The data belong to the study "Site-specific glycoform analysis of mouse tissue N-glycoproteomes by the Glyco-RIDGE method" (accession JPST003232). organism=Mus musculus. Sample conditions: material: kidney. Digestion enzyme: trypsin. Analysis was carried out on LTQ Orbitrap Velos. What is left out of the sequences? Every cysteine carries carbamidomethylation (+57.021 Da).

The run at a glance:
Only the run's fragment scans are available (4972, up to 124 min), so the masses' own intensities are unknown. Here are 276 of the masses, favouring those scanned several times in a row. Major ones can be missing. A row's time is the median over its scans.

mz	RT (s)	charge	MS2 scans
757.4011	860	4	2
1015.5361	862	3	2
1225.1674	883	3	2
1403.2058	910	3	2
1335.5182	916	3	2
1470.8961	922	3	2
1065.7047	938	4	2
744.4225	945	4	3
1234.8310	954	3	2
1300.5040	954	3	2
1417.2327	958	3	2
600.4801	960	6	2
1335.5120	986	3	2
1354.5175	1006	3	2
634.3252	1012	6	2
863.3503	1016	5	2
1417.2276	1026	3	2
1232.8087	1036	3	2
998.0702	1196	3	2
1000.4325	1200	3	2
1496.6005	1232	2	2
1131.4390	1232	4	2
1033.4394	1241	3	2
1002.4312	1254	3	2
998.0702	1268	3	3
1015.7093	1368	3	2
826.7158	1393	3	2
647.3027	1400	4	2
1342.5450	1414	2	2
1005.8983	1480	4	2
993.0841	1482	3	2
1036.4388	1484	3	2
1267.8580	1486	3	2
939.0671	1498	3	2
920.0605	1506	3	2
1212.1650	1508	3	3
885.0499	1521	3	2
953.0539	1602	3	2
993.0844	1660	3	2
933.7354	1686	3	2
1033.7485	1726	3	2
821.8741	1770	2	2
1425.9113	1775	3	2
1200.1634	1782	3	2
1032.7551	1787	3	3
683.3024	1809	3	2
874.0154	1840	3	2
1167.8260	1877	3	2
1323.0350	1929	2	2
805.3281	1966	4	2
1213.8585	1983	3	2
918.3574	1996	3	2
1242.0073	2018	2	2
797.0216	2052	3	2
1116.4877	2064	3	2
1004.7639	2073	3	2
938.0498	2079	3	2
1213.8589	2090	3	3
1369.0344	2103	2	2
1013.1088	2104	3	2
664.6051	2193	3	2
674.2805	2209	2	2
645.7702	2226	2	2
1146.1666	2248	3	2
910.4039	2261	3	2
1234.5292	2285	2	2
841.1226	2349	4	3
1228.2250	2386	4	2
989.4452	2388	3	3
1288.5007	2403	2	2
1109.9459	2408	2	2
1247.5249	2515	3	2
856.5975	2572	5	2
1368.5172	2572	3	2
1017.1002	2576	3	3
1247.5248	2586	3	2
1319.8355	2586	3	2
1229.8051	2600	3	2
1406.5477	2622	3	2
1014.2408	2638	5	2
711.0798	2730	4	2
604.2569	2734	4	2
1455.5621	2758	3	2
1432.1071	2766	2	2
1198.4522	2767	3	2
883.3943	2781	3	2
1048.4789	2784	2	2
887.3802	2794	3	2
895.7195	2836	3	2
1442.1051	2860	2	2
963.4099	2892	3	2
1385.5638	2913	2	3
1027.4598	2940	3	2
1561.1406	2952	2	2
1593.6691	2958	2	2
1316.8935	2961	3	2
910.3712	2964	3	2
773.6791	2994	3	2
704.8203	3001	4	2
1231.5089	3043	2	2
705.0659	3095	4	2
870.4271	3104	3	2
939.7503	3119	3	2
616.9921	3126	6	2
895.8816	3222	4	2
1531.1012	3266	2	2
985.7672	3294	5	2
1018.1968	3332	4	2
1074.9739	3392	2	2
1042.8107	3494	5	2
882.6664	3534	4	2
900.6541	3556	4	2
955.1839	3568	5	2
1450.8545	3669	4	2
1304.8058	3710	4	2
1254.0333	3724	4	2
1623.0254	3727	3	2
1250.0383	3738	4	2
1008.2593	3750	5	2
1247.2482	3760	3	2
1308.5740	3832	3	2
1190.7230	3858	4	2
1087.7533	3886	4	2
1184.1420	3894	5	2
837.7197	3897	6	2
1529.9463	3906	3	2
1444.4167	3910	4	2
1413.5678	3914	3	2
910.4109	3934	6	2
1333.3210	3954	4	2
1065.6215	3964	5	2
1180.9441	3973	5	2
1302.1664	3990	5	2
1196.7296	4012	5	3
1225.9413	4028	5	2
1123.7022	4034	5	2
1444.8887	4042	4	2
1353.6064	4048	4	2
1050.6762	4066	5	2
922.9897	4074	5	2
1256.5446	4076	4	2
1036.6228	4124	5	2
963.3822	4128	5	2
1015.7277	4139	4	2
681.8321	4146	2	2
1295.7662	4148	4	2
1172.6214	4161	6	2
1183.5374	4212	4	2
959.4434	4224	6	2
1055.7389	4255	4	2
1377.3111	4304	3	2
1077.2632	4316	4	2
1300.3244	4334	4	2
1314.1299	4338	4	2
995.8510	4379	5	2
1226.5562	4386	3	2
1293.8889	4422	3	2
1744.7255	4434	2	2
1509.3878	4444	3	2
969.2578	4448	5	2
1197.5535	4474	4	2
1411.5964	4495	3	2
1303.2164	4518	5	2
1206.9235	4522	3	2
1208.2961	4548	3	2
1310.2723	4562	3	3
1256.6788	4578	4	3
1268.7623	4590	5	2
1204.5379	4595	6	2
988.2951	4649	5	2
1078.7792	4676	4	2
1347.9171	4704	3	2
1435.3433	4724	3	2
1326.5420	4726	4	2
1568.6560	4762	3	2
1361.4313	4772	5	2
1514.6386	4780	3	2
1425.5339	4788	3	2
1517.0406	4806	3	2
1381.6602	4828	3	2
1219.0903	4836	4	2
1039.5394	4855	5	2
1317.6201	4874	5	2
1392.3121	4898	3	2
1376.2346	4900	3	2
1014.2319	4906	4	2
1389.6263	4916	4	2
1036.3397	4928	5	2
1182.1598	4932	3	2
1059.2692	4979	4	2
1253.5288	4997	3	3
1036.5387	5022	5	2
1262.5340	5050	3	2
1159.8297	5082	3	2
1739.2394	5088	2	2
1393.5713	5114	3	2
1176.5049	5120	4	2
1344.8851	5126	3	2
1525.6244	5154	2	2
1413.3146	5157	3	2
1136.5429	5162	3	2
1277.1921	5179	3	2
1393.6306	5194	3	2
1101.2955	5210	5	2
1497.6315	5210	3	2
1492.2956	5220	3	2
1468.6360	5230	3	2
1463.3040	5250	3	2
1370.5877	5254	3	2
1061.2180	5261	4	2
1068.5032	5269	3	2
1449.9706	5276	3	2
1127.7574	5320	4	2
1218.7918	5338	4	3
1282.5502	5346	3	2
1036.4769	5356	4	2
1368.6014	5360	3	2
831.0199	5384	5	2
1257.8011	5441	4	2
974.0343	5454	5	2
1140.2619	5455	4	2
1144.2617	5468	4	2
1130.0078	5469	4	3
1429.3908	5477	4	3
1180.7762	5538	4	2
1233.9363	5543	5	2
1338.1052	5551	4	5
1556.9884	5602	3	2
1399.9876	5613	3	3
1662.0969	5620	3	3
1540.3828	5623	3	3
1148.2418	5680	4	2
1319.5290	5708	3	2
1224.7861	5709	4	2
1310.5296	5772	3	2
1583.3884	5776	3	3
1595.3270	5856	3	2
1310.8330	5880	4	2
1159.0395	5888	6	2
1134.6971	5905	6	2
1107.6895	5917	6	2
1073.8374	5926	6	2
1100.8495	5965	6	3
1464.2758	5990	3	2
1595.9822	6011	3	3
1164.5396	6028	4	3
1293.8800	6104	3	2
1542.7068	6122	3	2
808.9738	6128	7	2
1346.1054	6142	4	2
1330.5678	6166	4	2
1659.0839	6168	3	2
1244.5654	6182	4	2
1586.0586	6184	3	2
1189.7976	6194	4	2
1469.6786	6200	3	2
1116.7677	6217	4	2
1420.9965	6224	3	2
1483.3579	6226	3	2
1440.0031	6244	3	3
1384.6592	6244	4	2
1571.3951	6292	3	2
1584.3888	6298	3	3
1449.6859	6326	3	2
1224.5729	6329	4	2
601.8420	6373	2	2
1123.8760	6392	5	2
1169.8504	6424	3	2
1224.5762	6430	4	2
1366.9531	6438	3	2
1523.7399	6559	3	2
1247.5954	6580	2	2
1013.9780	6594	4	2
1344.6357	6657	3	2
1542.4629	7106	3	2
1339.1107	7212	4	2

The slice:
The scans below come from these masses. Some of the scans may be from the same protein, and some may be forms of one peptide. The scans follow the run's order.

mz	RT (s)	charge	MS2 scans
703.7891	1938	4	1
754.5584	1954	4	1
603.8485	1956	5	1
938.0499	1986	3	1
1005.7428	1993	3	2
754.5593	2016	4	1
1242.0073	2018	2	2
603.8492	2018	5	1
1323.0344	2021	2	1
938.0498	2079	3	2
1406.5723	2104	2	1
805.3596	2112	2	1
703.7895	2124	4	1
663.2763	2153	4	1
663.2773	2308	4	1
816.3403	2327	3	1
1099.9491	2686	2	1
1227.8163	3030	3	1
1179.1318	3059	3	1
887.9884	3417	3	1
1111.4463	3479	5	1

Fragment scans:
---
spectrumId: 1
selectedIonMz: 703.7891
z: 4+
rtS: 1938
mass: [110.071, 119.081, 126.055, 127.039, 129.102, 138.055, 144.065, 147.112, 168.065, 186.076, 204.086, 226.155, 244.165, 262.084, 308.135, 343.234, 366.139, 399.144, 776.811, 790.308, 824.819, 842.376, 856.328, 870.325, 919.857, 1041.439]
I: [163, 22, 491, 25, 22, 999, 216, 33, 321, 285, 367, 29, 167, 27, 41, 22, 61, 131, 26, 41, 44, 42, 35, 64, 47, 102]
Labelled peaks: -
Proposed sequence: unknown

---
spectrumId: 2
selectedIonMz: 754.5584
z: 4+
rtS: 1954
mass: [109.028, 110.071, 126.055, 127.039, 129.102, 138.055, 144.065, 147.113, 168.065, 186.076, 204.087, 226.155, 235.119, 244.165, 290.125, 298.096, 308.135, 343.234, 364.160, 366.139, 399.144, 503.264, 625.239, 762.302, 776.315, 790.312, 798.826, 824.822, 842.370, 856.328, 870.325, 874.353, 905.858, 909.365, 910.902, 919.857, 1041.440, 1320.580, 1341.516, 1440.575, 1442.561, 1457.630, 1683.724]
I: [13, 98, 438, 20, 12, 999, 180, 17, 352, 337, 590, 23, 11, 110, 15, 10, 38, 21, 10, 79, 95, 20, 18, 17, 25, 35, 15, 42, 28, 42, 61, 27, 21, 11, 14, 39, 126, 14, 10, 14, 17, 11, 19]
Labelled peaks:
* 110.071 = H immonium
* 129.102 = y1-H2O+
* 138.055 = HexNAc fragment
* 144.065 = HexNAc fragment
* 147.113 = y1+
* 168.065 = HexNAc-2H2O
* 186.076 = HexNAc-H2O
* 204.087 = HexNAc
* 226.155 = y2-H2O+
* 235.119 = int. HP
* 244.165 = y2+
* 298.096 = int. CH
* 343.234 = y3+
* 364.160 = int. HPE
* 366.139 = HexHexNAc
* 399.144 = b3+
* 503.264 = y4+
* 625.239 = b5+
* 762.302 = b6+
* 790.312 = b13++
* 842.370 = y14++
* 870.325 = b14++
* 909.365 = b7+
* 910.902 = y15++
* 919.857 = b15++
* 1041.440 = Y0++
* 1320.580 = y11+
* 1442.561 = b12+
* 1457.630 = y12+
* 1683.724 = y14+
Proposed sequence: TCHPEHFQCTSGHCVPK with O-linked sugar of composition HexNAc3Hex2 (+933.344 Da); the site is not settled [90%]
Source protein: Low-density lipoprotein receptor-related protein 2 (Lrp2, A2ARV4)

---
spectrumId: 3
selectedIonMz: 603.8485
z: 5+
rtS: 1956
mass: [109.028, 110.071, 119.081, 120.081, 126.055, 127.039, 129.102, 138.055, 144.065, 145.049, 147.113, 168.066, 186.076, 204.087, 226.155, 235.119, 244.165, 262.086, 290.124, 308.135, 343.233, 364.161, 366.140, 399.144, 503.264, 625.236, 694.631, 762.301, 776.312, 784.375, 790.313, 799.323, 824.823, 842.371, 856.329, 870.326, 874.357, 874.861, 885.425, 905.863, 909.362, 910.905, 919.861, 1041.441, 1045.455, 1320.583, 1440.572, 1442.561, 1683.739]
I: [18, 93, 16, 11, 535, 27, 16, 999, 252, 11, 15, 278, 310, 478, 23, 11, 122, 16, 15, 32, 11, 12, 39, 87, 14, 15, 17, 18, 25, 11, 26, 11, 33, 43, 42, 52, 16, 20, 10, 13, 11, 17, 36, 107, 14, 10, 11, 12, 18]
Labelled peaks:
* 110.071 = H immonium
* 120.081 = F immonium
* 129.102 = y1-H2O+
* 138.055 = HexNAc fragment
* 144.065 = HexNAc fragment
* 147.113 = y1+
* 168.066 = HexNAc-2H2O
* 186.076 = HexNAc-H2O
* 204.087 = HexNAc
* 226.155 = y2-H2O+
* 235.119 = int. HP
* 244.165 = y2+
* 262.086 = b2+
* 343.233 = y3+
* 364.161 = int. HPE
* 366.140 = HexHexNAc
* 399.144 = b3+
* 503.264 = y4+
* 625.236 = b5+
* 694.631 = Y0+++
* 762.301 = b6+
* 784.375 = y7+
* 790.313 = b13++
* 799.323 = int. PEHFQC
* 842.371 = y14++
* 870.326 = b14++
* 885.425 = y8+
* 909.362 = b7+
* 910.905 = y15++
* 919.861 = b15++
* 1041.441 = Y0++
* 1045.455 = y9+
* 1320.583 = y11+
* 1442.561 = b12+
* 1683.739 = y14+
Proposed sequence: TCHPEHFQCTSGHCVPK plus O-linked sugar of composition HexNAc3Hex2 (+933.344 Da), site not determined [90%]
Source protein: Low-density lipoprotein receptor-related protein 2 (Lrp2, A2ARV4)

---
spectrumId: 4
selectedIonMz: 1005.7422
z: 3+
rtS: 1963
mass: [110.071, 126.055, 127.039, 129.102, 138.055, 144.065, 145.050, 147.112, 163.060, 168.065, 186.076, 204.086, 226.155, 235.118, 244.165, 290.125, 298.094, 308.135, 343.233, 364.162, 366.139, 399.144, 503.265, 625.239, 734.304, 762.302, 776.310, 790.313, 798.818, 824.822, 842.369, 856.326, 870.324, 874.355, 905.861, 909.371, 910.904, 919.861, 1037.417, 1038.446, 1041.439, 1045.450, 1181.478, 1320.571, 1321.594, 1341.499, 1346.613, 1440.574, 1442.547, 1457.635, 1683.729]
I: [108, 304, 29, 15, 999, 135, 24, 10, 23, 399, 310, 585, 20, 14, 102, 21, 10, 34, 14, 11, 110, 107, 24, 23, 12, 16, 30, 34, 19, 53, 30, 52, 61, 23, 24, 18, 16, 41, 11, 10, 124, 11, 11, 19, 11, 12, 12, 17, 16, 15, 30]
Labelled peaks:
* 110.071 = H immonium
* 129.102 = y1-H2O+
* 138.055 = HexNAc fragment
* 144.065 = HexNAc fragment
* 147.112 = y1+
* 168.065 = HexNAc-2H2O
* 186.076 = HexNAc-H2O
* 204.086 = HexNAc
* 226.155 = y2-H2O+
* 235.118 = int. HP
* 244.165 = y2+
* 298.094 = int. CH
* 343.233 = y3+
* 364.162 = int. HPE
* 366.139 = HexHexNAc
* 399.144 = b3+
* 503.265 = y4+
* 625.239 = b5+
* 734.304 = a6+
* 762.302 = b6+
* 790.313 = b13++
* 842.369 = y14++
* 870.324 = b14++
* 909.371 = b7+
* 910.904 = y15++
* 919.861 = b15++
* 1037.417 = b8+
* 1041.439 = Y0++
* 1045.450 = y9+
* 1320.571 = y11+
* 1442.547 = b12+
* 1457.635 = y12+
* 1683.729 = y14+
Proposed sequence: TCHPEHFQCTSGHCVPK and O-linked sugar of composition HexNAc3Hex2 (+933.344 Da), position not fixed by the fragments [90%]
Source protein: Low-density lipoprotein receptor-related protein 2 (Lrp2, A2ARV4)

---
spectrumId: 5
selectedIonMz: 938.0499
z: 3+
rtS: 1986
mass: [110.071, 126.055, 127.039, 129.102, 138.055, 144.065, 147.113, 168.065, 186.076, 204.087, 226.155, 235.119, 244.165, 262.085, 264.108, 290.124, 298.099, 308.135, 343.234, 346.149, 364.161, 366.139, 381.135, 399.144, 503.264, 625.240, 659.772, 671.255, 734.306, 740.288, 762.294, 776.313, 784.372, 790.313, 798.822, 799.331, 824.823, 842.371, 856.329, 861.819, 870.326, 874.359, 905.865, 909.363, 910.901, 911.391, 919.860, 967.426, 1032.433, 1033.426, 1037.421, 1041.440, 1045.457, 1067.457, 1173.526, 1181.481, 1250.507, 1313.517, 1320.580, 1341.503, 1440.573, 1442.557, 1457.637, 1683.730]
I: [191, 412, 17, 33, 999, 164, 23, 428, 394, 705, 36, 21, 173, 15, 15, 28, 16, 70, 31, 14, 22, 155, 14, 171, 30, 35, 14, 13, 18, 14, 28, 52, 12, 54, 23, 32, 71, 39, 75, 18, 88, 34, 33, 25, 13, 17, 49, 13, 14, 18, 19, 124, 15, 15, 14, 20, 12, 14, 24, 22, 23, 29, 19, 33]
Labelled peaks:
* 110.071 = H immonium
* 129.102 = y1-H2O+
* 138.055 = HexNAc fragment
* 144.065 = HexNAc fragment
* 147.113 = y1+
* 168.065 = HexNAc-2H2O
* 186.076 = HexNAc-H2O
* 204.087 = HexNAc
* 226.155 = y2-H2O+
* 235.119 = int. HP
* 244.165 = y2+
* 262.085 = b2+
* 298.099 = int. CH
* 343.234 = y3+
* 346.149 = int. HPE-H2O
* 364.161 = int. HPE
* 366.139 = HexHexNAc
* 381.135 = b3-H2O+
* 399.144 = b3+
* 503.264 = y4+
* 625.240 = b5+
* 734.306 = a6+
* 762.294 = b6+
* 784.372 = y7+
* 790.313 = b13++
* 842.371 = y14++
* 861.819 = b14-NH3++
* 870.326 = b14++
* 909.363 = b7+
* 910.901 = y15++
* 919.860 = b15++
* 1037.421 = b8+
* 1041.440 = Y0++
* 1045.457 = y9+
* 1320.580 = y11+
* 1442.557 = b12+
* 1457.637 = y12+
* 1683.730 = y14+
Proposed sequence: TCHPEHFQCTSGHCVPK plus O-linked sugar of composition HexNAc2Hex2 (+730.264 Da), site not determined [90%]
Source protein: Low-density lipoprotein receptor-related protein 2 (Lrp2, A2ARV4)

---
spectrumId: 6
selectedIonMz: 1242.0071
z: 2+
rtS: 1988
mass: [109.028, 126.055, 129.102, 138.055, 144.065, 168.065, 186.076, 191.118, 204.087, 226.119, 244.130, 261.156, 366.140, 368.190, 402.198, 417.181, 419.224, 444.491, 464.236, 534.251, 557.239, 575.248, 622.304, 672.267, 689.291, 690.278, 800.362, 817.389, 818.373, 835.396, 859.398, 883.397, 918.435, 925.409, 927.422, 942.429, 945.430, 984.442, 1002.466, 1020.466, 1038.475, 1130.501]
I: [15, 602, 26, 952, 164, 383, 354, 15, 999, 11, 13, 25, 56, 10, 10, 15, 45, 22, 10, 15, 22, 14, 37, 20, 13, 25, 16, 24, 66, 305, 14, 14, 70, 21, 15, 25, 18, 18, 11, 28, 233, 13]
Labelled peaks:
* 129.102 = y1-H2O+
* 138.055 = HexNAc fragment
* 144.065 = HexNAc fragment
* 168.065 = HexNAc-2H2O
* 186.076 = HexNAc-H2O
* 204.087 = HexNAc
* 244.130 = y2-NH3+
* 261.156 = y2+
* 366.140 = HexHexNAc
* 402.198 = y4-NH3+
* 417.181 = b4+
* 419.224 = y4+
* 534.251 = y5+
* 557.239 = b6-H2O+
* 575.248 = b6+
* 672.267 = b7-NH3+
* 689.291 = b7+
* 835.396 = Y0+
* 1038.475 = Y1+
Proposed sequence: IGMDGTNK, glycosylated (about 1648 Da of glycan, composition uncertain) [90%]
Source protein: Low-density lipoprotein receptor-related protein 2 (Lrp2, A2ARV4)

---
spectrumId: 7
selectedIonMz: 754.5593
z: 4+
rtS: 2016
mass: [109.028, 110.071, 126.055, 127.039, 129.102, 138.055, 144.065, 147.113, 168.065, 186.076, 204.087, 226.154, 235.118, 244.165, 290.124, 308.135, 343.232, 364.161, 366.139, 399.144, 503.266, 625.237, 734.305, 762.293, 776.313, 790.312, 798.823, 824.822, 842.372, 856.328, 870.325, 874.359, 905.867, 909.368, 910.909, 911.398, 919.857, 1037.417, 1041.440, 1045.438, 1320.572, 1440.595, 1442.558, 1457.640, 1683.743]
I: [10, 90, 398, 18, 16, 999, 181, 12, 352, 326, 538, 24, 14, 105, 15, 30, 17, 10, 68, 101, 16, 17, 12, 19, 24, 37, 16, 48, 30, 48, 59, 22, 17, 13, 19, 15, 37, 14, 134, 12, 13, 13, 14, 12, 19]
Labelled peaks:
* 110.071 = H immonium
* 129.102 = y1-H2O+
* 138.055 = HexNAc fragment
* 144.065 = HexNAc fragment
* 147.113 = y1+
* 168.065 = HexNAc-2H2O
* 186.076 = HexNAc-H2O
* 204.087 = HexNAc
* 226.154 = y2-H2O+
* 235.118 = int. HP
* 244.165 = y2+
* 343.232 = y3+
* 364.161 = int. HPE
* 366.139 = HexHexNAc
* 399.144 = b3+
* 503.266 = y4+
* 625.237 = b5+
* 734.305 = a6+
* 762.293 = b6+
* 790.312 = b13++
* 842.372 = y14++
* 870.325 = b14++
* 909.368 = b7+
* 910.909 = y15++
* 919.857 = b15++
* 1037.417 = b8+
* 1041.440 = Y0++
* 1045.438 = y9+
* 1320.572 = y11+
* 1440.595 = y12-NH3+
* 1442.558 = b12+
* 1457.640 = y12+
* 1683.743 = y14+
Proposed sequence: TCHPEHFQCTSGHCVPK plus O-linked sugar of composition HexNAc3Hex2 (+933.344 Da), site not determined [90%]
Source protein: Low-density lipoprotein receptor-related protein 2 (Lrp2, A2ARV4)

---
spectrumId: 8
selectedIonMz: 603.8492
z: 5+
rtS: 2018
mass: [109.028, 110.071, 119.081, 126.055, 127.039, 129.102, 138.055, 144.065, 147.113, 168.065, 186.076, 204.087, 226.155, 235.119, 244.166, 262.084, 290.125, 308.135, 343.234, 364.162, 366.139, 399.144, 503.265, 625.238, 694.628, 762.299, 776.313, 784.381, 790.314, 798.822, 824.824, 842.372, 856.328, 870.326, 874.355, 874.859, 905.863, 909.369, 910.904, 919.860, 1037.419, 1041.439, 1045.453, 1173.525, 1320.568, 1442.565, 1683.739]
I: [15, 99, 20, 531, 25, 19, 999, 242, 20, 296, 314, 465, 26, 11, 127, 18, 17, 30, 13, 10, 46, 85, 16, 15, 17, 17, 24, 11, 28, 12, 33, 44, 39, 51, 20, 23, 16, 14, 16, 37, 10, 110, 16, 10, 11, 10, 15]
Labelled peaks:
* 110.071 = H immonium
* 129.102 = y1-H2O+
* 138.055 = HexNAc fragment
* 144.065 = HexNAc fragment
* 147.113 = y1+
* 168.065 = HexNAc-2H2O
* 186.076 = HexNAc-H2O
* 204.087 = HexNAc
* 226.155 = y2-H2O+
* 235.119 = int. HP
* 244.166 = y2+
* 262.084 = b2+
* 343.234 = y3+
* 364.162 = int. HPE
* 366.139 = HexHexNAc
* 399.144 = b3+
* 503.265 = y4+
* 625.238 = b5+
* 694.628 = Y0+++
* 762.299 = b6+
* 784.381 = y7+
* 790.314 = b13++
* 842.372 = y14++
* 870.326 = b14++
* 909.369 = b7+
* 910.904 = y15++
* 919.860 = b15++
* 1037.419 = b8+
* 1041.439 = Y0++
* 1045.453 = y9+
* 1173.525 = y10+
* 1320.568 = y11+
* 1442.565 = b12+
* 1683.739 = y14+
Proposed sequence: TCHPEHFQCTSGHCVPK and O-linked sugar of composition HexNAc3Hex2 (+933.344 Da), position not fixed by the fragments [90%]
Source protein: Low-density lipoprotein receptor-related protein 2 (Lrp2, A2ARV4)

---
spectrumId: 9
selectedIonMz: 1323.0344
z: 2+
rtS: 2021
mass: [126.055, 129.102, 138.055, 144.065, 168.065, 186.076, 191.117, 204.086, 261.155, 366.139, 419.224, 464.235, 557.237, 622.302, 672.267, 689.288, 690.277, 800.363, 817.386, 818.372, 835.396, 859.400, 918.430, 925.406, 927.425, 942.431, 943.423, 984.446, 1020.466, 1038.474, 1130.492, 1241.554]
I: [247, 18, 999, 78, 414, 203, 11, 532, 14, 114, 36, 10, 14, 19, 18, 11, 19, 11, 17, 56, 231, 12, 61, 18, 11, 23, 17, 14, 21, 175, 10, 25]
Labelled peaks:
* 129.102 = y1-H2O+
* 138.055 = HexNAc fragment
* 144.065 = HexNAc fragment
* 168.065 = HexNAc-2H2O
* 186.076 = HexNAc-H2O
* 204.086 = HexNAc
* 261.155 = y2+
* 366.139 = HexHexNAc
* 419.224 = y4+
* 557.237 = b6-H2O+
* 672.267 = b7-NH3+
* 689.288 = b7+
* 835.396 = Y0+
* 1038.474 = Y1+
* 1241.554 = Y2+
Proposed sequence: IGMDGTNK with an N-glycan of about 1810 Da, composition not settled [90%]
Source protein: Low-density lipoprotein receptor-related protein 2 (Lrp2, A2ARV4)

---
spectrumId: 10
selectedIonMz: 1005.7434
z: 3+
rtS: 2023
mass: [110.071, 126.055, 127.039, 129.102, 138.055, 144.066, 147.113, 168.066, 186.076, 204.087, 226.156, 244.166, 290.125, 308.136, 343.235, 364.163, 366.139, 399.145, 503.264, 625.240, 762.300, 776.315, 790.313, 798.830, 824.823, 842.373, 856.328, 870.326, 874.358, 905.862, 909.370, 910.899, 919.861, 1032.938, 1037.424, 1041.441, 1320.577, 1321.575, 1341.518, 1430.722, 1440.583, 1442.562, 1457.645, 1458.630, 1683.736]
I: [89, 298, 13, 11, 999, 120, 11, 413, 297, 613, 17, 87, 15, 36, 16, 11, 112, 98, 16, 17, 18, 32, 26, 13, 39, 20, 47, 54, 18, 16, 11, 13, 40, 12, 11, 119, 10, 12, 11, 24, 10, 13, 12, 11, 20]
Labelled peaks:
* 110.071 = H immonium
* 129.102 = y1-H2O+
* 138.055 = HexNAc fragment
* 144.066 = HexNAc fragment
* 147.113 = y1+
* 168.066 = HexNAc-2H2O
* 186.076 = HexNAc-H2O
* 204.087 = HexNAc
* 226.156 = y2-H2O+
* 244.166 = y2+
* 343.235 = y3+
* 364.163 = int. HPE
* 366.139 = HexHexNAc
* 399.145 = b3+
* 503.264 = y4+
* 625.240 = b5+
* 762.300 = b6+
* 790.313 = b13++
* 842.373 = y14++
* 870.326 = b14++
* 909.370 = b7+
* 910.899 = y15++
* 919.861 = b15++
* 1037.424 = b8+
* 1041.441 = Y0++
* 1320.577 = y11+
* 1321.575 = y11+ iso1
* 1442.562 = b12+
* 1457.645 = y12+
* 1683.736 = y14+
Proposed sequence: TCHPEHFQCTSGHCVPK + O-linked sugar of composition HexNAc3Hex2 (+933.344 Da) (site open) [90%]
Source protein: Low-density lipoprotein receptor-related protein 2 (Lrp2, A2ARV4)

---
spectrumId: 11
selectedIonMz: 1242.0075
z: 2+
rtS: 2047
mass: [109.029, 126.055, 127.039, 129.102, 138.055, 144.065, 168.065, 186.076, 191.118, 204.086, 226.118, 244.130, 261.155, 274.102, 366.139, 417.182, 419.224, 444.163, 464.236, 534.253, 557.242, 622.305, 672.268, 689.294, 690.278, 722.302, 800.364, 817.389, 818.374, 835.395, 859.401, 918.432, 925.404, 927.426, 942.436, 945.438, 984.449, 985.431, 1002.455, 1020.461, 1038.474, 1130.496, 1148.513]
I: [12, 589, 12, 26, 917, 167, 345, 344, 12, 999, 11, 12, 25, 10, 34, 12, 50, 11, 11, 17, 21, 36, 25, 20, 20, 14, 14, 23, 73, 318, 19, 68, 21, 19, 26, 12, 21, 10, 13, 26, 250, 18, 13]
Labelled peaks:
* 129.102 = y1-H2O+
* 138.055 = HexNAc fragment
* 144.065 = HexNAc fragment
* 168.065 = HexNAc-2H2O
* 186.076 = HexNAc-H2O
* 204.086 = HexNAc
* 244.130 = y2-NH3+
* 261.155 = y2+
* 274.102 = int. DGT
* 366.139 = HexHexNAc
* 417.182 = b4+
* 419.224 = y4+
* 534.253 = y5+
* 557.242 = b6-H2O+
* 672.268 = b7-NH3+
* 689.294 = b7+
* 722.302 = y7+
* 835.395 = Y0+
* 1038.474 = Y1+
Proposed sequence: IGMDGTNK with an N-glycan of about 1648 Da, composition not settled [90%]
Source protein: Low-density lipoprotein receptor-related protein 2 (Lrp2, A2ARV4)

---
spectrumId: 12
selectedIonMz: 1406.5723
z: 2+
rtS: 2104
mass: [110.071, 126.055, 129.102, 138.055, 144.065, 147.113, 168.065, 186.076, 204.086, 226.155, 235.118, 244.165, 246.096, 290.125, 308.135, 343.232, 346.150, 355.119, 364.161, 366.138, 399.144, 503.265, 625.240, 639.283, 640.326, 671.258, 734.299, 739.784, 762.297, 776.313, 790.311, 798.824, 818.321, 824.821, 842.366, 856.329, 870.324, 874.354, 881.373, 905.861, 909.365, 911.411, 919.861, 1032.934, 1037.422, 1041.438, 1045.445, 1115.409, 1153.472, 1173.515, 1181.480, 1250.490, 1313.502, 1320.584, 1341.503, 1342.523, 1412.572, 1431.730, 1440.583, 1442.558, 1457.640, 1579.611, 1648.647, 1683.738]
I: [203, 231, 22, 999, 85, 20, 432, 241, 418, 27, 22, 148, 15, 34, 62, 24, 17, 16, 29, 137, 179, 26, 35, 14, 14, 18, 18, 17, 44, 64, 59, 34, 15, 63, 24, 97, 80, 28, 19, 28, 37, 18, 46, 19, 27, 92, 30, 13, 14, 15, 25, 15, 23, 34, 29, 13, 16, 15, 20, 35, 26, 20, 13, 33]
Labelled peaks:
* 110.071 = H immonium
* 129.102 = y1-H2O+
* 138.055 = HexNAc fragment
* 144.065 = HexNAc fragment
* 147.113 = y1+
* 168.065 = HexNAc-2H2O
* 186.076 = HexNAc-H2O
* 204.086 = HexNAc
* 226.155 = y2-H2O+
* 235.118 = int. HP
* 244.165 = y2+
* 343.232 = y3+
* 346.150 = int. HPE-H2O
* 355.119 = int. GHC
* 364.161 = int. HPE
* 366.138 = HexHexNAc
* 399.144 = b3+
* 503.265 = y4+
* 625.240 = b5+
* 639.283 = int. PEHFQ
* 640.326 = y5+
* 734.299 = a6+
* 762.297 = b6+
* 790.311 = b13++
* 842.366 = y14++
* 870.324 = b14++
* 881.373 = a7+
* 909.365 = b7+
* 919.861 = b15++
* 1037.422 = b8+
* 1041.438 = Y0++
* 1045.445 = y9+
* 1173.515 = y10+
* 1320.584 = y11+
* 1442.558 = b12+
* 1457.640 = y12+
* 1579.611 = b13+
* 1683.738 = y14+
Proposed sequence: TCHPEHFQCTSGHCVPK and O-linked sugar of composition HexNAc2Hex2 (+730.264 Da), position not fixed by the fragments [90%]
Source protein: Low-density lipoprotein receptor-related protein 2 (Lrp2, A2ARV4)

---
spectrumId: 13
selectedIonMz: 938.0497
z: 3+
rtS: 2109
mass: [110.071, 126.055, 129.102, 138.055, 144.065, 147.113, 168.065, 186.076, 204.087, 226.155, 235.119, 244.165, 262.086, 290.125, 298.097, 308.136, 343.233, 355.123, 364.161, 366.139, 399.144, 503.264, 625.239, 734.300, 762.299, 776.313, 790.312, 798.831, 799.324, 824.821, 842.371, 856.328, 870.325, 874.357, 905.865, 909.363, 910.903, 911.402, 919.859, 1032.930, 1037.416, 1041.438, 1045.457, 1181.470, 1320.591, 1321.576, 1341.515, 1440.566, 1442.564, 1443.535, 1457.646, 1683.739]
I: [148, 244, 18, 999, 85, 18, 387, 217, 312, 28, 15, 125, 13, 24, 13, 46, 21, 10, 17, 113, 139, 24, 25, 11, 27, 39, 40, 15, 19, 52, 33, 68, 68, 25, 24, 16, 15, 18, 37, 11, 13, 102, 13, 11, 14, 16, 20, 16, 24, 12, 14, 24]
Labelled peaks:
* 110.071 = H immonium
* 129.102 = y1-H2O+
* 138.055 = HexNAc fragment
* 144.065 = HexNAc fragment
* 147.113 = y1+
* 168.065 = HexNAc-2H2O
* 186.076 = HexNAc-H2O
* 204.087 = HexNAc
* 226.155 = y2-H2O+
* 235.119 = int. HP
* 244.165 = y2+
* 262.086 = b2+
* 298.097 = int. CH
* 343.233 = y3+
* 364.161 = int. HPE
* 366.139 = HexHexNAc
* 399.144 = b3+
* 503.264 = y4+
* 625.239 = b5+
* 734.300 = a6+
* 762.299 = b6+
* 790.312 = b13++
* 799.324 = int. PEHFQC
* 842.371 = y14++
* 870.325 = b14++
* 909.363 = b7+
* 910.903 = y15++
* 911.402 = y15++ iso1
* 919.859 = b15++
* 1037.416 = b8+
* 1041.438 = Y0++
* 1045.457 = y9+
* 1320.591 = y11+
* 1442.564 = b12+
* 1457.646 = y12+
* 1683.739 = y14+
Proposed sequence: TCHPEHFQCTSGHCVPK with O-linked sugar of composition HexNAc2Hex2 (+730.264 Da) (unlocalised) [90%]
Source protein: Low-density lipoprotein receptor-related protein 2 (Lrp2, A2ARV4)

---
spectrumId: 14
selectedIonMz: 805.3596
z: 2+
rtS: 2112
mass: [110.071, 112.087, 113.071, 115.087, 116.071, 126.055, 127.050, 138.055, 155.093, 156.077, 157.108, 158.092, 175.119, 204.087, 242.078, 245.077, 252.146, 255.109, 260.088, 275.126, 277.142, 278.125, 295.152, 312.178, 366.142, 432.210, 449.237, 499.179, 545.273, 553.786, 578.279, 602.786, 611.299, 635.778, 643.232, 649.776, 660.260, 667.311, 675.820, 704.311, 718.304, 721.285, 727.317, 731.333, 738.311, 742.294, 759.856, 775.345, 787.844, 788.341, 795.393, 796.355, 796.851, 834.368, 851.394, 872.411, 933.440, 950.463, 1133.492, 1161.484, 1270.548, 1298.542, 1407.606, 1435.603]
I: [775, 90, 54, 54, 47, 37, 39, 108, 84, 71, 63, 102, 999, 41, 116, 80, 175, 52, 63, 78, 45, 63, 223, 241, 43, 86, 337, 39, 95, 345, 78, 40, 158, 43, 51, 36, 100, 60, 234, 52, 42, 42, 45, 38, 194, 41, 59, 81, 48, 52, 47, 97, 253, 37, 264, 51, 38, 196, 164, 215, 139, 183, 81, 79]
Labelled peaks:
* 110.071 = H immonium
* 112.087 = R-NH3 immonium
* 127.050 = b2-H2O+
* 157.108 = y1-H2O+
* 158.092 = y1-NH3+
* 175.119 = y1+
* 242.078 = b3-H2O+
* 245.077 = int. DE
* 260.088 = b3+
* 275.126 = int. HH
* 295.152 = y2-NH3+
* 312.178 = y2+
* 432.210 = y3-NH3+
* 449.237 = y3+
* 545.273 = y8-NH3++
* 553.786 = y8++
* 578.279 = y4+
* 602.786 = y9-NH3++
* 611.299 = y9++
* 643.232 = b6-NH3+
* 649.776 = b11++
* 660.260 = b6+
* 667.311 = y10-NH3++
* 675.820 = y10++
* 718.304 = b12++
* 721.285 = y5-NH3+
* 738.311 = y5+
* 742.294 = b7-NH3+
* 796.355 = p-H2O++
* 796.851 = p-NH3++
* 834.368 = y6-NH3+
* 851.394 = y6+
* 872.411 = b8+
* 933.440 = y7-NH3+
* 950.463 = y7+
* 1133.492 = a10+
* 1161.484 = b10+
* 1270.548 = a11+
* 1298.542 = b11+
* 1407.606 = a12+
* 1435.603 = b12+
Proposed sequence: GSDEDRVLCEHHR [99%]
Source protein: Low-density lipoprotein receptor-related protein 2 (Lrp2, A2ARV4)

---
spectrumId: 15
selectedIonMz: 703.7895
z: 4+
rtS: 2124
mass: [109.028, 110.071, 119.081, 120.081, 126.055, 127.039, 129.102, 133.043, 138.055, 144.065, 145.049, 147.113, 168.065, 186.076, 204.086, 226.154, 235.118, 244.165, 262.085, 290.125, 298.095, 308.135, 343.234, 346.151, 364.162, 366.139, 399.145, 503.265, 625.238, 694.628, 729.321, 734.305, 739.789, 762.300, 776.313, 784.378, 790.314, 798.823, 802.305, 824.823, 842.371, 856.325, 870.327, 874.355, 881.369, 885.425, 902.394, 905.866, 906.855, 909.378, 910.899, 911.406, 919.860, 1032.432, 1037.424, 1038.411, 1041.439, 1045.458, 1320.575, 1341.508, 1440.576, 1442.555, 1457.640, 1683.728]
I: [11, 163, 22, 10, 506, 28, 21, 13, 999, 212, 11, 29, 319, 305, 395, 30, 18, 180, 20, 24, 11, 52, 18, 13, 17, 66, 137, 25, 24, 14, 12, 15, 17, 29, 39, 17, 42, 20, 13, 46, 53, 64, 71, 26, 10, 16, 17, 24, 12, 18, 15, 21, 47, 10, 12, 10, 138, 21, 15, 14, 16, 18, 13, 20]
Labelled peaks:
* 110.071 = H immonium
* 120.081 = F immonium
* 129.102 = y1-H2O+
* 133.043 = C(cam) immonium
* 138.055 = HexNAc fragment
* 144.065 = HexNAc fragment
* 147.113 = y1+
* 168.065 = HexNAc-2H2O
* 186.076 = HexNAc-H2O
* 204.086 = HexNAc
* 226.154 = y2-H2O+
* 235.118 = int. HP
* 244.165 = y2+
* 262.085 = b2+
* 298.095 = int. CH
* 343.234 = y3+
* 346.151 = int. HPE-H2O
* 364.162 = int. HPE
* 366.139 = HexHexNAc
* 399.145 = b3+
* 503.265 = y4+
* 625.238 = b5+
* 694.628 = Y0+++
* 729.321 = y12++
* 734.305 = a6+
* 762.300 = b6+
* 784.378 = y7+
* 790.314 = b13++
* 842.371 = y14++
* 870.327 = b14++
* 885.425 = y8+
* 902.394 = y15-NH3++
* 910.899 = y15++
* 911.406 = y15++ iso1
* 919.860 = b15++
* 1037.424 = b8+
* 1041.439 = Y0++
* 1045.458 = y9+
* 1320.575 = y11+
* 1442.555 = b12+
* 1457.640 = y12+
* 1683.728 = y14+
Proposed sequence: TCHPEHFQCTSGHCVPK + O-linked sugar of composition HexNAc2Hex2 (+730.264 Da) (site open) [90%]
Source protein: Low-density lipoprotein receptor-related protein 2 (Lrp2, A2ARV4)

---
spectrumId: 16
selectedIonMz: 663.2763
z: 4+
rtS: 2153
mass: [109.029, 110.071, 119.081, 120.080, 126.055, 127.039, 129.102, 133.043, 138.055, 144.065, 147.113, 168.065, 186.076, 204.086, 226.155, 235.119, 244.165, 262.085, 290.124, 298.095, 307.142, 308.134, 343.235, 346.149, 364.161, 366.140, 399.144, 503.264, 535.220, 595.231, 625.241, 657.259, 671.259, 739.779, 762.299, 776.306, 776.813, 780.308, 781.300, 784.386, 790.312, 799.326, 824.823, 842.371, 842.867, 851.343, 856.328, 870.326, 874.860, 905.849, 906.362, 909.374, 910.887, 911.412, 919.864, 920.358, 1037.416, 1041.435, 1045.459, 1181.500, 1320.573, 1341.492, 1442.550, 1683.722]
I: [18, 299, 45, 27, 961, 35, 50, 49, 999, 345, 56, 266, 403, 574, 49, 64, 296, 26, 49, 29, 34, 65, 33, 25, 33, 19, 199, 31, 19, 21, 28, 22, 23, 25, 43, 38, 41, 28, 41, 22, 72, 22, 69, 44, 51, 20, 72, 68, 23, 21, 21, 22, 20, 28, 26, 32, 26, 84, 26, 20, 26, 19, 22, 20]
Labelled peaks:
* 110.071 = H immonium
* 120.080 = F immonium
* 129.102 = y1-H2O+
* 133.043 = C(cam) immonium
* 138.055 = HexNAc fragment
* 144.065 = HexNAc fragment
* 147.113 = y1+
* 168.065 = HexNAc-2H2O
* 186.076 = HexNAc-H2O
* 204.086 = HexNAc
* 226.155 = y2-H2O+
* 235.119 = int. HP
* 244.165 = y2+
* 262.085 = b2+
* 298.095 = int. CH
* 343.235 = y3+
* 346.149 = int. HPE-H2O
* 364.161 = int. HPE
* 366.140 = HexHexNAc
* 399.144 = b3+
* 503.264 = y4+
* 625.241 = b5+
* 762.299 = b6+
* 781.300 = b13-H2O++
* 784.386 = y7+
* 790.312 = b13++
* 842.371 = y14++
* 842.867 = y14++ iso1
* 870.326 = b14++
* 909.374 = b7+
* 910.887 = y15++
* 919.864 = b15++
* 920.358 = b15++ iso1
* 1037.416 = b8+
* 1041.435 = Y0++
* 1045.459 = y9+
* 1320.573 = y11+
* 1442.550 = b12+
* 1683.722 = y14+
Proposed sequence: TCHPEHFQCTSGHCVPK and O-linked sugar of composition HexNAc2Hex1 (+568.212 Da), position not fixed by the fragments [90%]
Source protein: Low-density lipoprotein receptor-related protein 2 (Lrp2, A2ARV4)

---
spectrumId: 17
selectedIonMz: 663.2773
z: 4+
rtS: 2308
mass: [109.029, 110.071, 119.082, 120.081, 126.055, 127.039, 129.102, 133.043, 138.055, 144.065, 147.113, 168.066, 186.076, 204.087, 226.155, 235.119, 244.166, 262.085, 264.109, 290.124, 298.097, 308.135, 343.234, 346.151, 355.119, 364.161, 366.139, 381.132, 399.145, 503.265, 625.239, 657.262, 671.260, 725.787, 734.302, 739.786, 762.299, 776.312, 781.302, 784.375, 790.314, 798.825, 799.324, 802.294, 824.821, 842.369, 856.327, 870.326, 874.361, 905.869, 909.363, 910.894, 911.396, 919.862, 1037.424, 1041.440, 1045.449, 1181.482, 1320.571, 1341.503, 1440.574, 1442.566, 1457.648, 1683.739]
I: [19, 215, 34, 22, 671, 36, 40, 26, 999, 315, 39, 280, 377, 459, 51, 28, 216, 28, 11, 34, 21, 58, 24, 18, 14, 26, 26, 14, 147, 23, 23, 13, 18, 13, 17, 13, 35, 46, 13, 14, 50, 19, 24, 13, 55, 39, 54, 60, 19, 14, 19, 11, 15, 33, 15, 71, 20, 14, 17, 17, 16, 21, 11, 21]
Labelled peaks:
* 110.071 = H immonium
* 120.081 = F immonium
* 129.102 = y1-H2O+
* 133.043 = C(cam) immonium
* 138.055 = HexNAc fragment
* 144.065 = HexNAc fragment
* 147.113 = y1+
* 168.066 = HexNAc-2H2O
* 186.076 = HexNAc-H2O
* 204.087 = HexNAc
* 226.155 = y2-H2O+
* 235.119 = int. HP
* 244.166 = y2+
* 262.085 = b2+
* 298.097 = int. CH
* 343.234 = y3+
* 346.151 = int. HPE-H2O
* 355.119 = int. GHC
* 364.161 = int. HPE
* 366.139 = HexHexNAc
* 381.132 = b3-H2O+
* 399.145 = b3+
* 503.265 = y4+
* 625.239 = b5+
* 734.302 = a6+
* 762.299 = b6+
* 781.302 = b13-H2O++
* 784.375 = y7+
* 790.314 = b13++
* 799.324 = int. PEHFQC
* 842.369 = y14++
* 870.326 = b14++
* 909.363 = b7+
* 910.894 = y15++
* 911.396 = y15++ iso1
* 919.862 = b15++
* 1037.424 = b8+
* 1041.440 = Y0++
* 1045.449 = y9+
* 1320.571 = y11+
* 1442.566 = b12+
* 1457.648 = y12+
* 1683.739 = y14+
Proposed sequence: TCHPEHFQCTSGHCVPK plus O-linked sugar of composition HexNAc2Hex1 (+568.212 Da), site not determined [90%]
Source protein: Low-density lipoprotein receptor-related protein 2 (Lrp2, A2ARV4)

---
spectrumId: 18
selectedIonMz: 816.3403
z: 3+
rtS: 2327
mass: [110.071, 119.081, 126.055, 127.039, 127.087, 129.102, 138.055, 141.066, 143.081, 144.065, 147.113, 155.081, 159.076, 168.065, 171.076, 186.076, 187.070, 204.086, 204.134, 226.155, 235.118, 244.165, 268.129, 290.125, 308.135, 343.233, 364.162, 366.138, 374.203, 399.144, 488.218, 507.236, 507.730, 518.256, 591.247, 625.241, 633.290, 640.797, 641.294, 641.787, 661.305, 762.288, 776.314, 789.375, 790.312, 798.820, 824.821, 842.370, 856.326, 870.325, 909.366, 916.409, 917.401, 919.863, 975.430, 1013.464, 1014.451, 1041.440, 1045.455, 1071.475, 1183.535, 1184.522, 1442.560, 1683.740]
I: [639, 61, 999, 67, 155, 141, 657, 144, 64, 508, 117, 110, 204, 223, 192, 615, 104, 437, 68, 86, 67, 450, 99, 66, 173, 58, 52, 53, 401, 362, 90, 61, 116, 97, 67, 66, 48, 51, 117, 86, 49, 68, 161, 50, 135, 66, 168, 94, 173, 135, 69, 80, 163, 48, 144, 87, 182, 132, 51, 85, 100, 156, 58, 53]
Labelled peaks:
* 110.071 = H immonium
* 129.102 = y1-H2O+
* 138.055 = HexNAc fragment
* 144.065 = HexNAc fragment
* 147.113 = y1+
* 168.065 = HexNAc-2H2O
* 186.076 = HexNAc-H2O
* 204.086 = HexNAc
* 226.155 = y2-H2O+
* 235.118 = int. HP
* 244.165 = y2+
* 343.233 = y3+
* 364.162 = int. HPE
* 366.138 = HexHexNAc
* 399.144 = b3+
* 625.241 = b5+
* 790.312 = b13++
* 842.370 = y14++
* 870.325 = b14++
* 909.366 = b7+
* 919.863 = b15++
* 1041.440 = Y0++
* 1045.455 = y9+
* 1442.560 = b12+
* 1683.740 = y14+
Proposed sequence: TCHPEHFQCTSGHCVPK with O-linked sugar of composition HexNAc1Hex1 (+365.132 Da) (unlocalised) [90%]
Source protein: Low-density lipoprotein receptor-related protein 2 (Lrp2, A2ARV4)

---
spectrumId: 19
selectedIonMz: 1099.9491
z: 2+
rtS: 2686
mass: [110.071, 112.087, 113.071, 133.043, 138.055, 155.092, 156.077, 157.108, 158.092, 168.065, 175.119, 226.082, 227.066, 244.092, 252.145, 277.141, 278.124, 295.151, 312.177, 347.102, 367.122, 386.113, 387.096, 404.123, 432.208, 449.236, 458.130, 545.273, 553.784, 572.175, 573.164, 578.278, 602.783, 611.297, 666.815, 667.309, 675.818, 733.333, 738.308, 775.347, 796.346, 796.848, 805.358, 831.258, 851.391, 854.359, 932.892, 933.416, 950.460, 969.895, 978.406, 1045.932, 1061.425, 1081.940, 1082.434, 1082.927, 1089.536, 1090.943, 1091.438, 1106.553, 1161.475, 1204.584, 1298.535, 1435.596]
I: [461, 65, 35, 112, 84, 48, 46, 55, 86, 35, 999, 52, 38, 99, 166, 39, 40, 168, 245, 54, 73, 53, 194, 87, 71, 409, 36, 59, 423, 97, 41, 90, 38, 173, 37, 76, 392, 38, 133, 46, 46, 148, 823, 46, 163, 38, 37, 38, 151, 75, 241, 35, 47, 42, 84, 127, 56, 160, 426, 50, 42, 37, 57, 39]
Against scan 14, this peptide measures about 589.18 Da heavier. Recurring here: scan 14's y2+, y3+, y4+, y5+, y6+, y7+, y9++ and y10++.
Labelled peaks:
* 110.071 = H immonium
* 112.087 = R-NH3 immonium
* 133.043 = C(cam) immonium
* 157.108 = y1-H2O+
* 158.092 = y1-NH3+
* 175.119 = y1+
* 226.082 = b2-H2O+
* 227.066 = b2-NH3+
* 244.092 = b2+
* 295.151 = y2-NH3+
* 312.177 = y2+
* 347.102 = int. DCA
* 386.113 = b3-H2O+
* 387.096 = b3-NH3+
* 404.123 = b3+
* 432.208 = y3-NH3+
* 449.236 = y3+
* 458.130 = b4-NH3+
* 572.175 = b5-H2O+
* 573.164 = b5-NH3+
* 578.278 = y4+
* 602.783 = y9-NH3++
* 611.297 = y9++
* 666.815 = y10-H2O++
* 667.309 = y10-NH3++
* 675.818 = y10++
* 733.333 = y11++
* 738.308 = y5+
* 796.346 = y13-H2O++
* 796.848 = y13-NH3++
* 805.358 = y13++
* 831.258 = b8-H2O+
* 851.391 = y6+
* 854.359 = y14-NH3++
* 950.460 = y7+
* 969.895 = y16-NH3++
* 978.406 = y16++
* 1089.536 = y8-NH3+
* 1090.943 = p-H2O++
* 1091.438 = p-NH3++
* 1106.553 = y8+
Proposed sequence: QDCADGSDEDRVLCEHHR [99%]
Source protein: Low-density lipoprotein receptor-related protein 2 (Lrp2, A2ARV4)

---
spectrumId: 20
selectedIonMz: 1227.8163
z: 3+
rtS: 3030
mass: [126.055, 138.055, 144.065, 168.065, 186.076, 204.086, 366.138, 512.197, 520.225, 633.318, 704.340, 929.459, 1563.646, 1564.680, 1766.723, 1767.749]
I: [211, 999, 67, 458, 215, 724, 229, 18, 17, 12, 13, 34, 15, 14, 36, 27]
Labelled peaks:
* 138.055 = HexNAc fragment
* 144.065 = HexNAc fragment
* 168.065 = HexNAc-2H2O
* 186.076 = HexNAc-H2O
* 204.086 = HexNAc
* 366.138 = HexHexNAc
* 512.197 = HexHexNAcFuc
* 520.225 = y4+
* 633.318 = y5+
* 704.340 = y6+
* 929.459 = y8+
* 1563.646 = Y0+
* 1766.723 = Y1+
Proposed sequence: DGNCTSPQALCNAR carrying about 2118 Da of N-glycan of unsettled composition [90%]
Source protein: Low-density lipoprotein receptor-related protein 2 (Lrp2, A2ARV4)

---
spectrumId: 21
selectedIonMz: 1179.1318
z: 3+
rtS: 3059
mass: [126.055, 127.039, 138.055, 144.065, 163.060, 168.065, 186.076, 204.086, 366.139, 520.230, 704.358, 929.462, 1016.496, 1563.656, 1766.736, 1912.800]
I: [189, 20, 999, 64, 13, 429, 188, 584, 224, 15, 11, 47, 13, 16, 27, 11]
Labelled peaks:
* 138.055 = HexNAc fragment
* 144.065 = HexNAc fragment
* 168.065 = HexNAc-2H2O
* 186.076 = HexNAc-H2O
* 204.086 = HexNAc
* 366.139 = HexHexNAc
* 520.230 = y4+
* 704.358 = y6+
* 929.462 = y8+
* 1016.496 = y9+
* 1563.656 = Y0+
* 1766.736 = Y1+
* 1912.800 = Y1+Fuc+
Proposed sequence: DGN[Glycan:HexNAc5Hex5Fuc1]CTSPQALCNAR [90%]
Source protein: Low-density lipoprotein receptor-related protein 2 (Lrp2, A2ARV4)

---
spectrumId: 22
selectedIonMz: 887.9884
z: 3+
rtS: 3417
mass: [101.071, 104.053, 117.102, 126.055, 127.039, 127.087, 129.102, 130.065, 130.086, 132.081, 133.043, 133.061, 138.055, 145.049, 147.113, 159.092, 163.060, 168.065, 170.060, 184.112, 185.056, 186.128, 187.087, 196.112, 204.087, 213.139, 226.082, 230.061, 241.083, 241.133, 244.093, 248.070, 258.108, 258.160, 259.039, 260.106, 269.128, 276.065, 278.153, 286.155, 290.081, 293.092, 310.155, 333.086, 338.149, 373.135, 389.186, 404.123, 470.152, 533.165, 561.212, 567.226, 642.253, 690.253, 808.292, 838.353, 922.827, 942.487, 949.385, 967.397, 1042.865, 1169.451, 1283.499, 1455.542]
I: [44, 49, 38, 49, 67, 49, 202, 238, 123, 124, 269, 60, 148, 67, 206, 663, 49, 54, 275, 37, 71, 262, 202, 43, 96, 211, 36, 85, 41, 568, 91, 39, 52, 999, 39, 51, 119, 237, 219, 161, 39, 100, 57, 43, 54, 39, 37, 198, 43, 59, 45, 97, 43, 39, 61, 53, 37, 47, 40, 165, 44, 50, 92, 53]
Labelled peaks:
* 101.071 = Q immonium
* 104.053 = M immonium
* 129.102 = y1-H2O+
* 130.086 = y1-NH3+
* 133.043 = C(cam) immonium
* 147.113 = y1+
* 159.092 = W immonium
* 244.093 = int. DQ
* 248.070 = int. CD-CO
* 258.108 = int. QE
* 258.160 = a2+
* 260.106 = int. VC
* 276.065 = int. CD
* 278.153 = y2+
* 286.155 = b2+
* 290.081 = int. CE
* 333.086 = int. DCG
* 373.135 = int. DQE
* 389.186 = y3-H2O+
* 404.123 = int. CDQ
* 533.165 = int. CDQE
* 561.212 = b4+
* 567.226 = y4+
* 642.253 = y10++
* 808.292 = y13++
* 838.353 = y6+
* 922.827 = y15++
* 949.385 = y7-H2O+
* 967.397 = y7+
* 1042.865 = y17-NH3++
* 1169.451 = y9+
* 1283.499 = y10+
* 1455.542 = y12+
Proposed sequence: WVCDQENDCGDNSDERDCEMK [99%]
Source protein: Low-density lipoprotein receptor-related protein 2 (Lrp2, A2ARV4)

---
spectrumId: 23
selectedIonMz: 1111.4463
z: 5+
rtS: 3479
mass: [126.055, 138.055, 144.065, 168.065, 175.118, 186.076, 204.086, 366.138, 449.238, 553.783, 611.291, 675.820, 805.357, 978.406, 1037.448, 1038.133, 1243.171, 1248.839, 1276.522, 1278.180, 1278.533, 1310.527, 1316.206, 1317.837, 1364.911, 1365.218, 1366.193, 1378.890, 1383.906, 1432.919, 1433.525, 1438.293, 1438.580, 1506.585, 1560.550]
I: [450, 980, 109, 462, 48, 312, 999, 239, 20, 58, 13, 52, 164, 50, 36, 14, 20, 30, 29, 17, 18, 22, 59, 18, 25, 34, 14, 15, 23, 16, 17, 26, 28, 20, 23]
Labelled peaks:
* 138.055 = HexNAc fragment
* 144.065 = HexNAc fragment
* 168.065 = HexNAc-2H2O
* 175.118 = y1+
* 186.076 = HexNAc-H2O
* 204.086 = HexNAc
* 366.138 = HexHexNAc
* 449.238 = y3+
* 553.783 = y8++
* 611.291 = y9++
* 675.820 = y10++
* 805.357 = y13++
* 978.406 = y16++
* 1316.206 = Y1+++
* 1383.906 = Y2+++
* 1438.580 = b26-NH3++
Proposed sequence: DGN[Glycan:HexNAc5Hex4Fuc1]CTSPQALCNARQDCADGSDEDRVLCEHHR [90%]
Source protein: Low-density lipoprotein receptor-related protein 2 (Lrp2, A2ARV4)

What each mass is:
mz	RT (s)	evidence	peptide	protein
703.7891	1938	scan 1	not assigned	-
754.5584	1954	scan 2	TCHPEHFQCTSGHCVPK plus O-linked sugar of composition HexNAc3Hex2 (+933.344 Da), site not determined	Lrp2
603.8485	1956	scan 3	TCHPEHFQCTSGHCVPK with O-linked sugar of composition HexNAc3Hex2 (+933.344 Da) (unlocalised)	Lrp2
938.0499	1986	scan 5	TCHPEHFQCTSGHCVPK and O-linked sugar of composition HexNAc2Hex2 (+730.264 Da), position not fixed by the fragments	Lrp2
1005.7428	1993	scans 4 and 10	TCHPEHFQCTSGHCVPK plus O-linked sugar of composition HexNAc3Hex2 (+933.344 Da), site not determined	Lrp2
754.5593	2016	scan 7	TCHPEHFQCTSGHCVPK, carrying O-linked sugar of composition HexNAc3Hex2 (+933.344 Da) at an undetermined site	Lrp2
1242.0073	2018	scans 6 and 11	IGMDGTNK with an N-glycan of about 1648 Da, composition not settled	Lrp2
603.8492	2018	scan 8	TCHPEHFQCTSGHCVPK + O-linked sugar of composition HexNAc3Hex2 (+933.344 Da) (site open)	Lrp2
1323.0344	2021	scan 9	IGMDGTNK with an N-glycan of about 1810 Da, composition not settled	Lrp2
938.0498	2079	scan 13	TCHPEHFQCTSGHCVPK plus O-linked sugar of composition HexNAc2Hex2 (+730.264 Da), site not determined	Lrp2
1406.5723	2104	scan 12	TCHPEHFQCTSGHCVPK + O-linked sugar of composition HexNAc2Hex2 (+730.264 Da) (site open)	Lrp2
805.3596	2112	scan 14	GSDEDRVLCEHHR	Lrp2
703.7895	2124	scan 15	TCHPEHFQCTSGHCVPK and O-linked sugar of composition HexNAc2Hex2 (+730.264 Da), position not fixed by the fragments	Lrp2
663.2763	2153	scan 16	TCHPEHFQCTSGHCVPK and O-linked sugar of composition HexNAc2Hex1 (+568.212 Da), position not fixed by the fragments	Lrp2
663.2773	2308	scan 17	TCHPEHFQCTSGHCVPK plus O-linked sugar of composition HexNAc2Hex1 (+568.212 Da), site not determined	Lrp2
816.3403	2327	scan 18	TCHPEHFQCTSGHCVPK with O-linked sugar of composition HexNAc1Hex1 (+365.132 Da) (unlocalised)	Lrp2
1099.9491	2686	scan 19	QDCADGSDEDRVLCEHHR	Lrp2
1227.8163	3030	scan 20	DGNCTSPQALCNAR with an N-glycan of about 2118 Da, composition not settled	Lrp2
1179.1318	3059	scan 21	DGN[Glycan:HexNAc5Hex5Fuc1]CTSPQALCNAR	Lrp2
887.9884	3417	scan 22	WVCDQENDCGDNSDERDCEMK	Lrp2
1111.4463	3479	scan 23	DGN[Glycan:HexNAc5Hex4Fuc1]CTSPQALCNARQDCADGSDEDRVLCEHHR	Lrp2

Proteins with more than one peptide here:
- Scans 2, 3, 4, 5, 6, 7, 8, 9, 10, 11, 12, 13, 14, 15, 16, 17, 18, 19, 20, 21, 22 and 23: 7 peptides of Low-density lipoprotein receptor-related protein 2 (Lrp2, A2ARV4). These scans cover residues 3351-3358, 3564-3595 and 3778-3815 of its 4660 residues.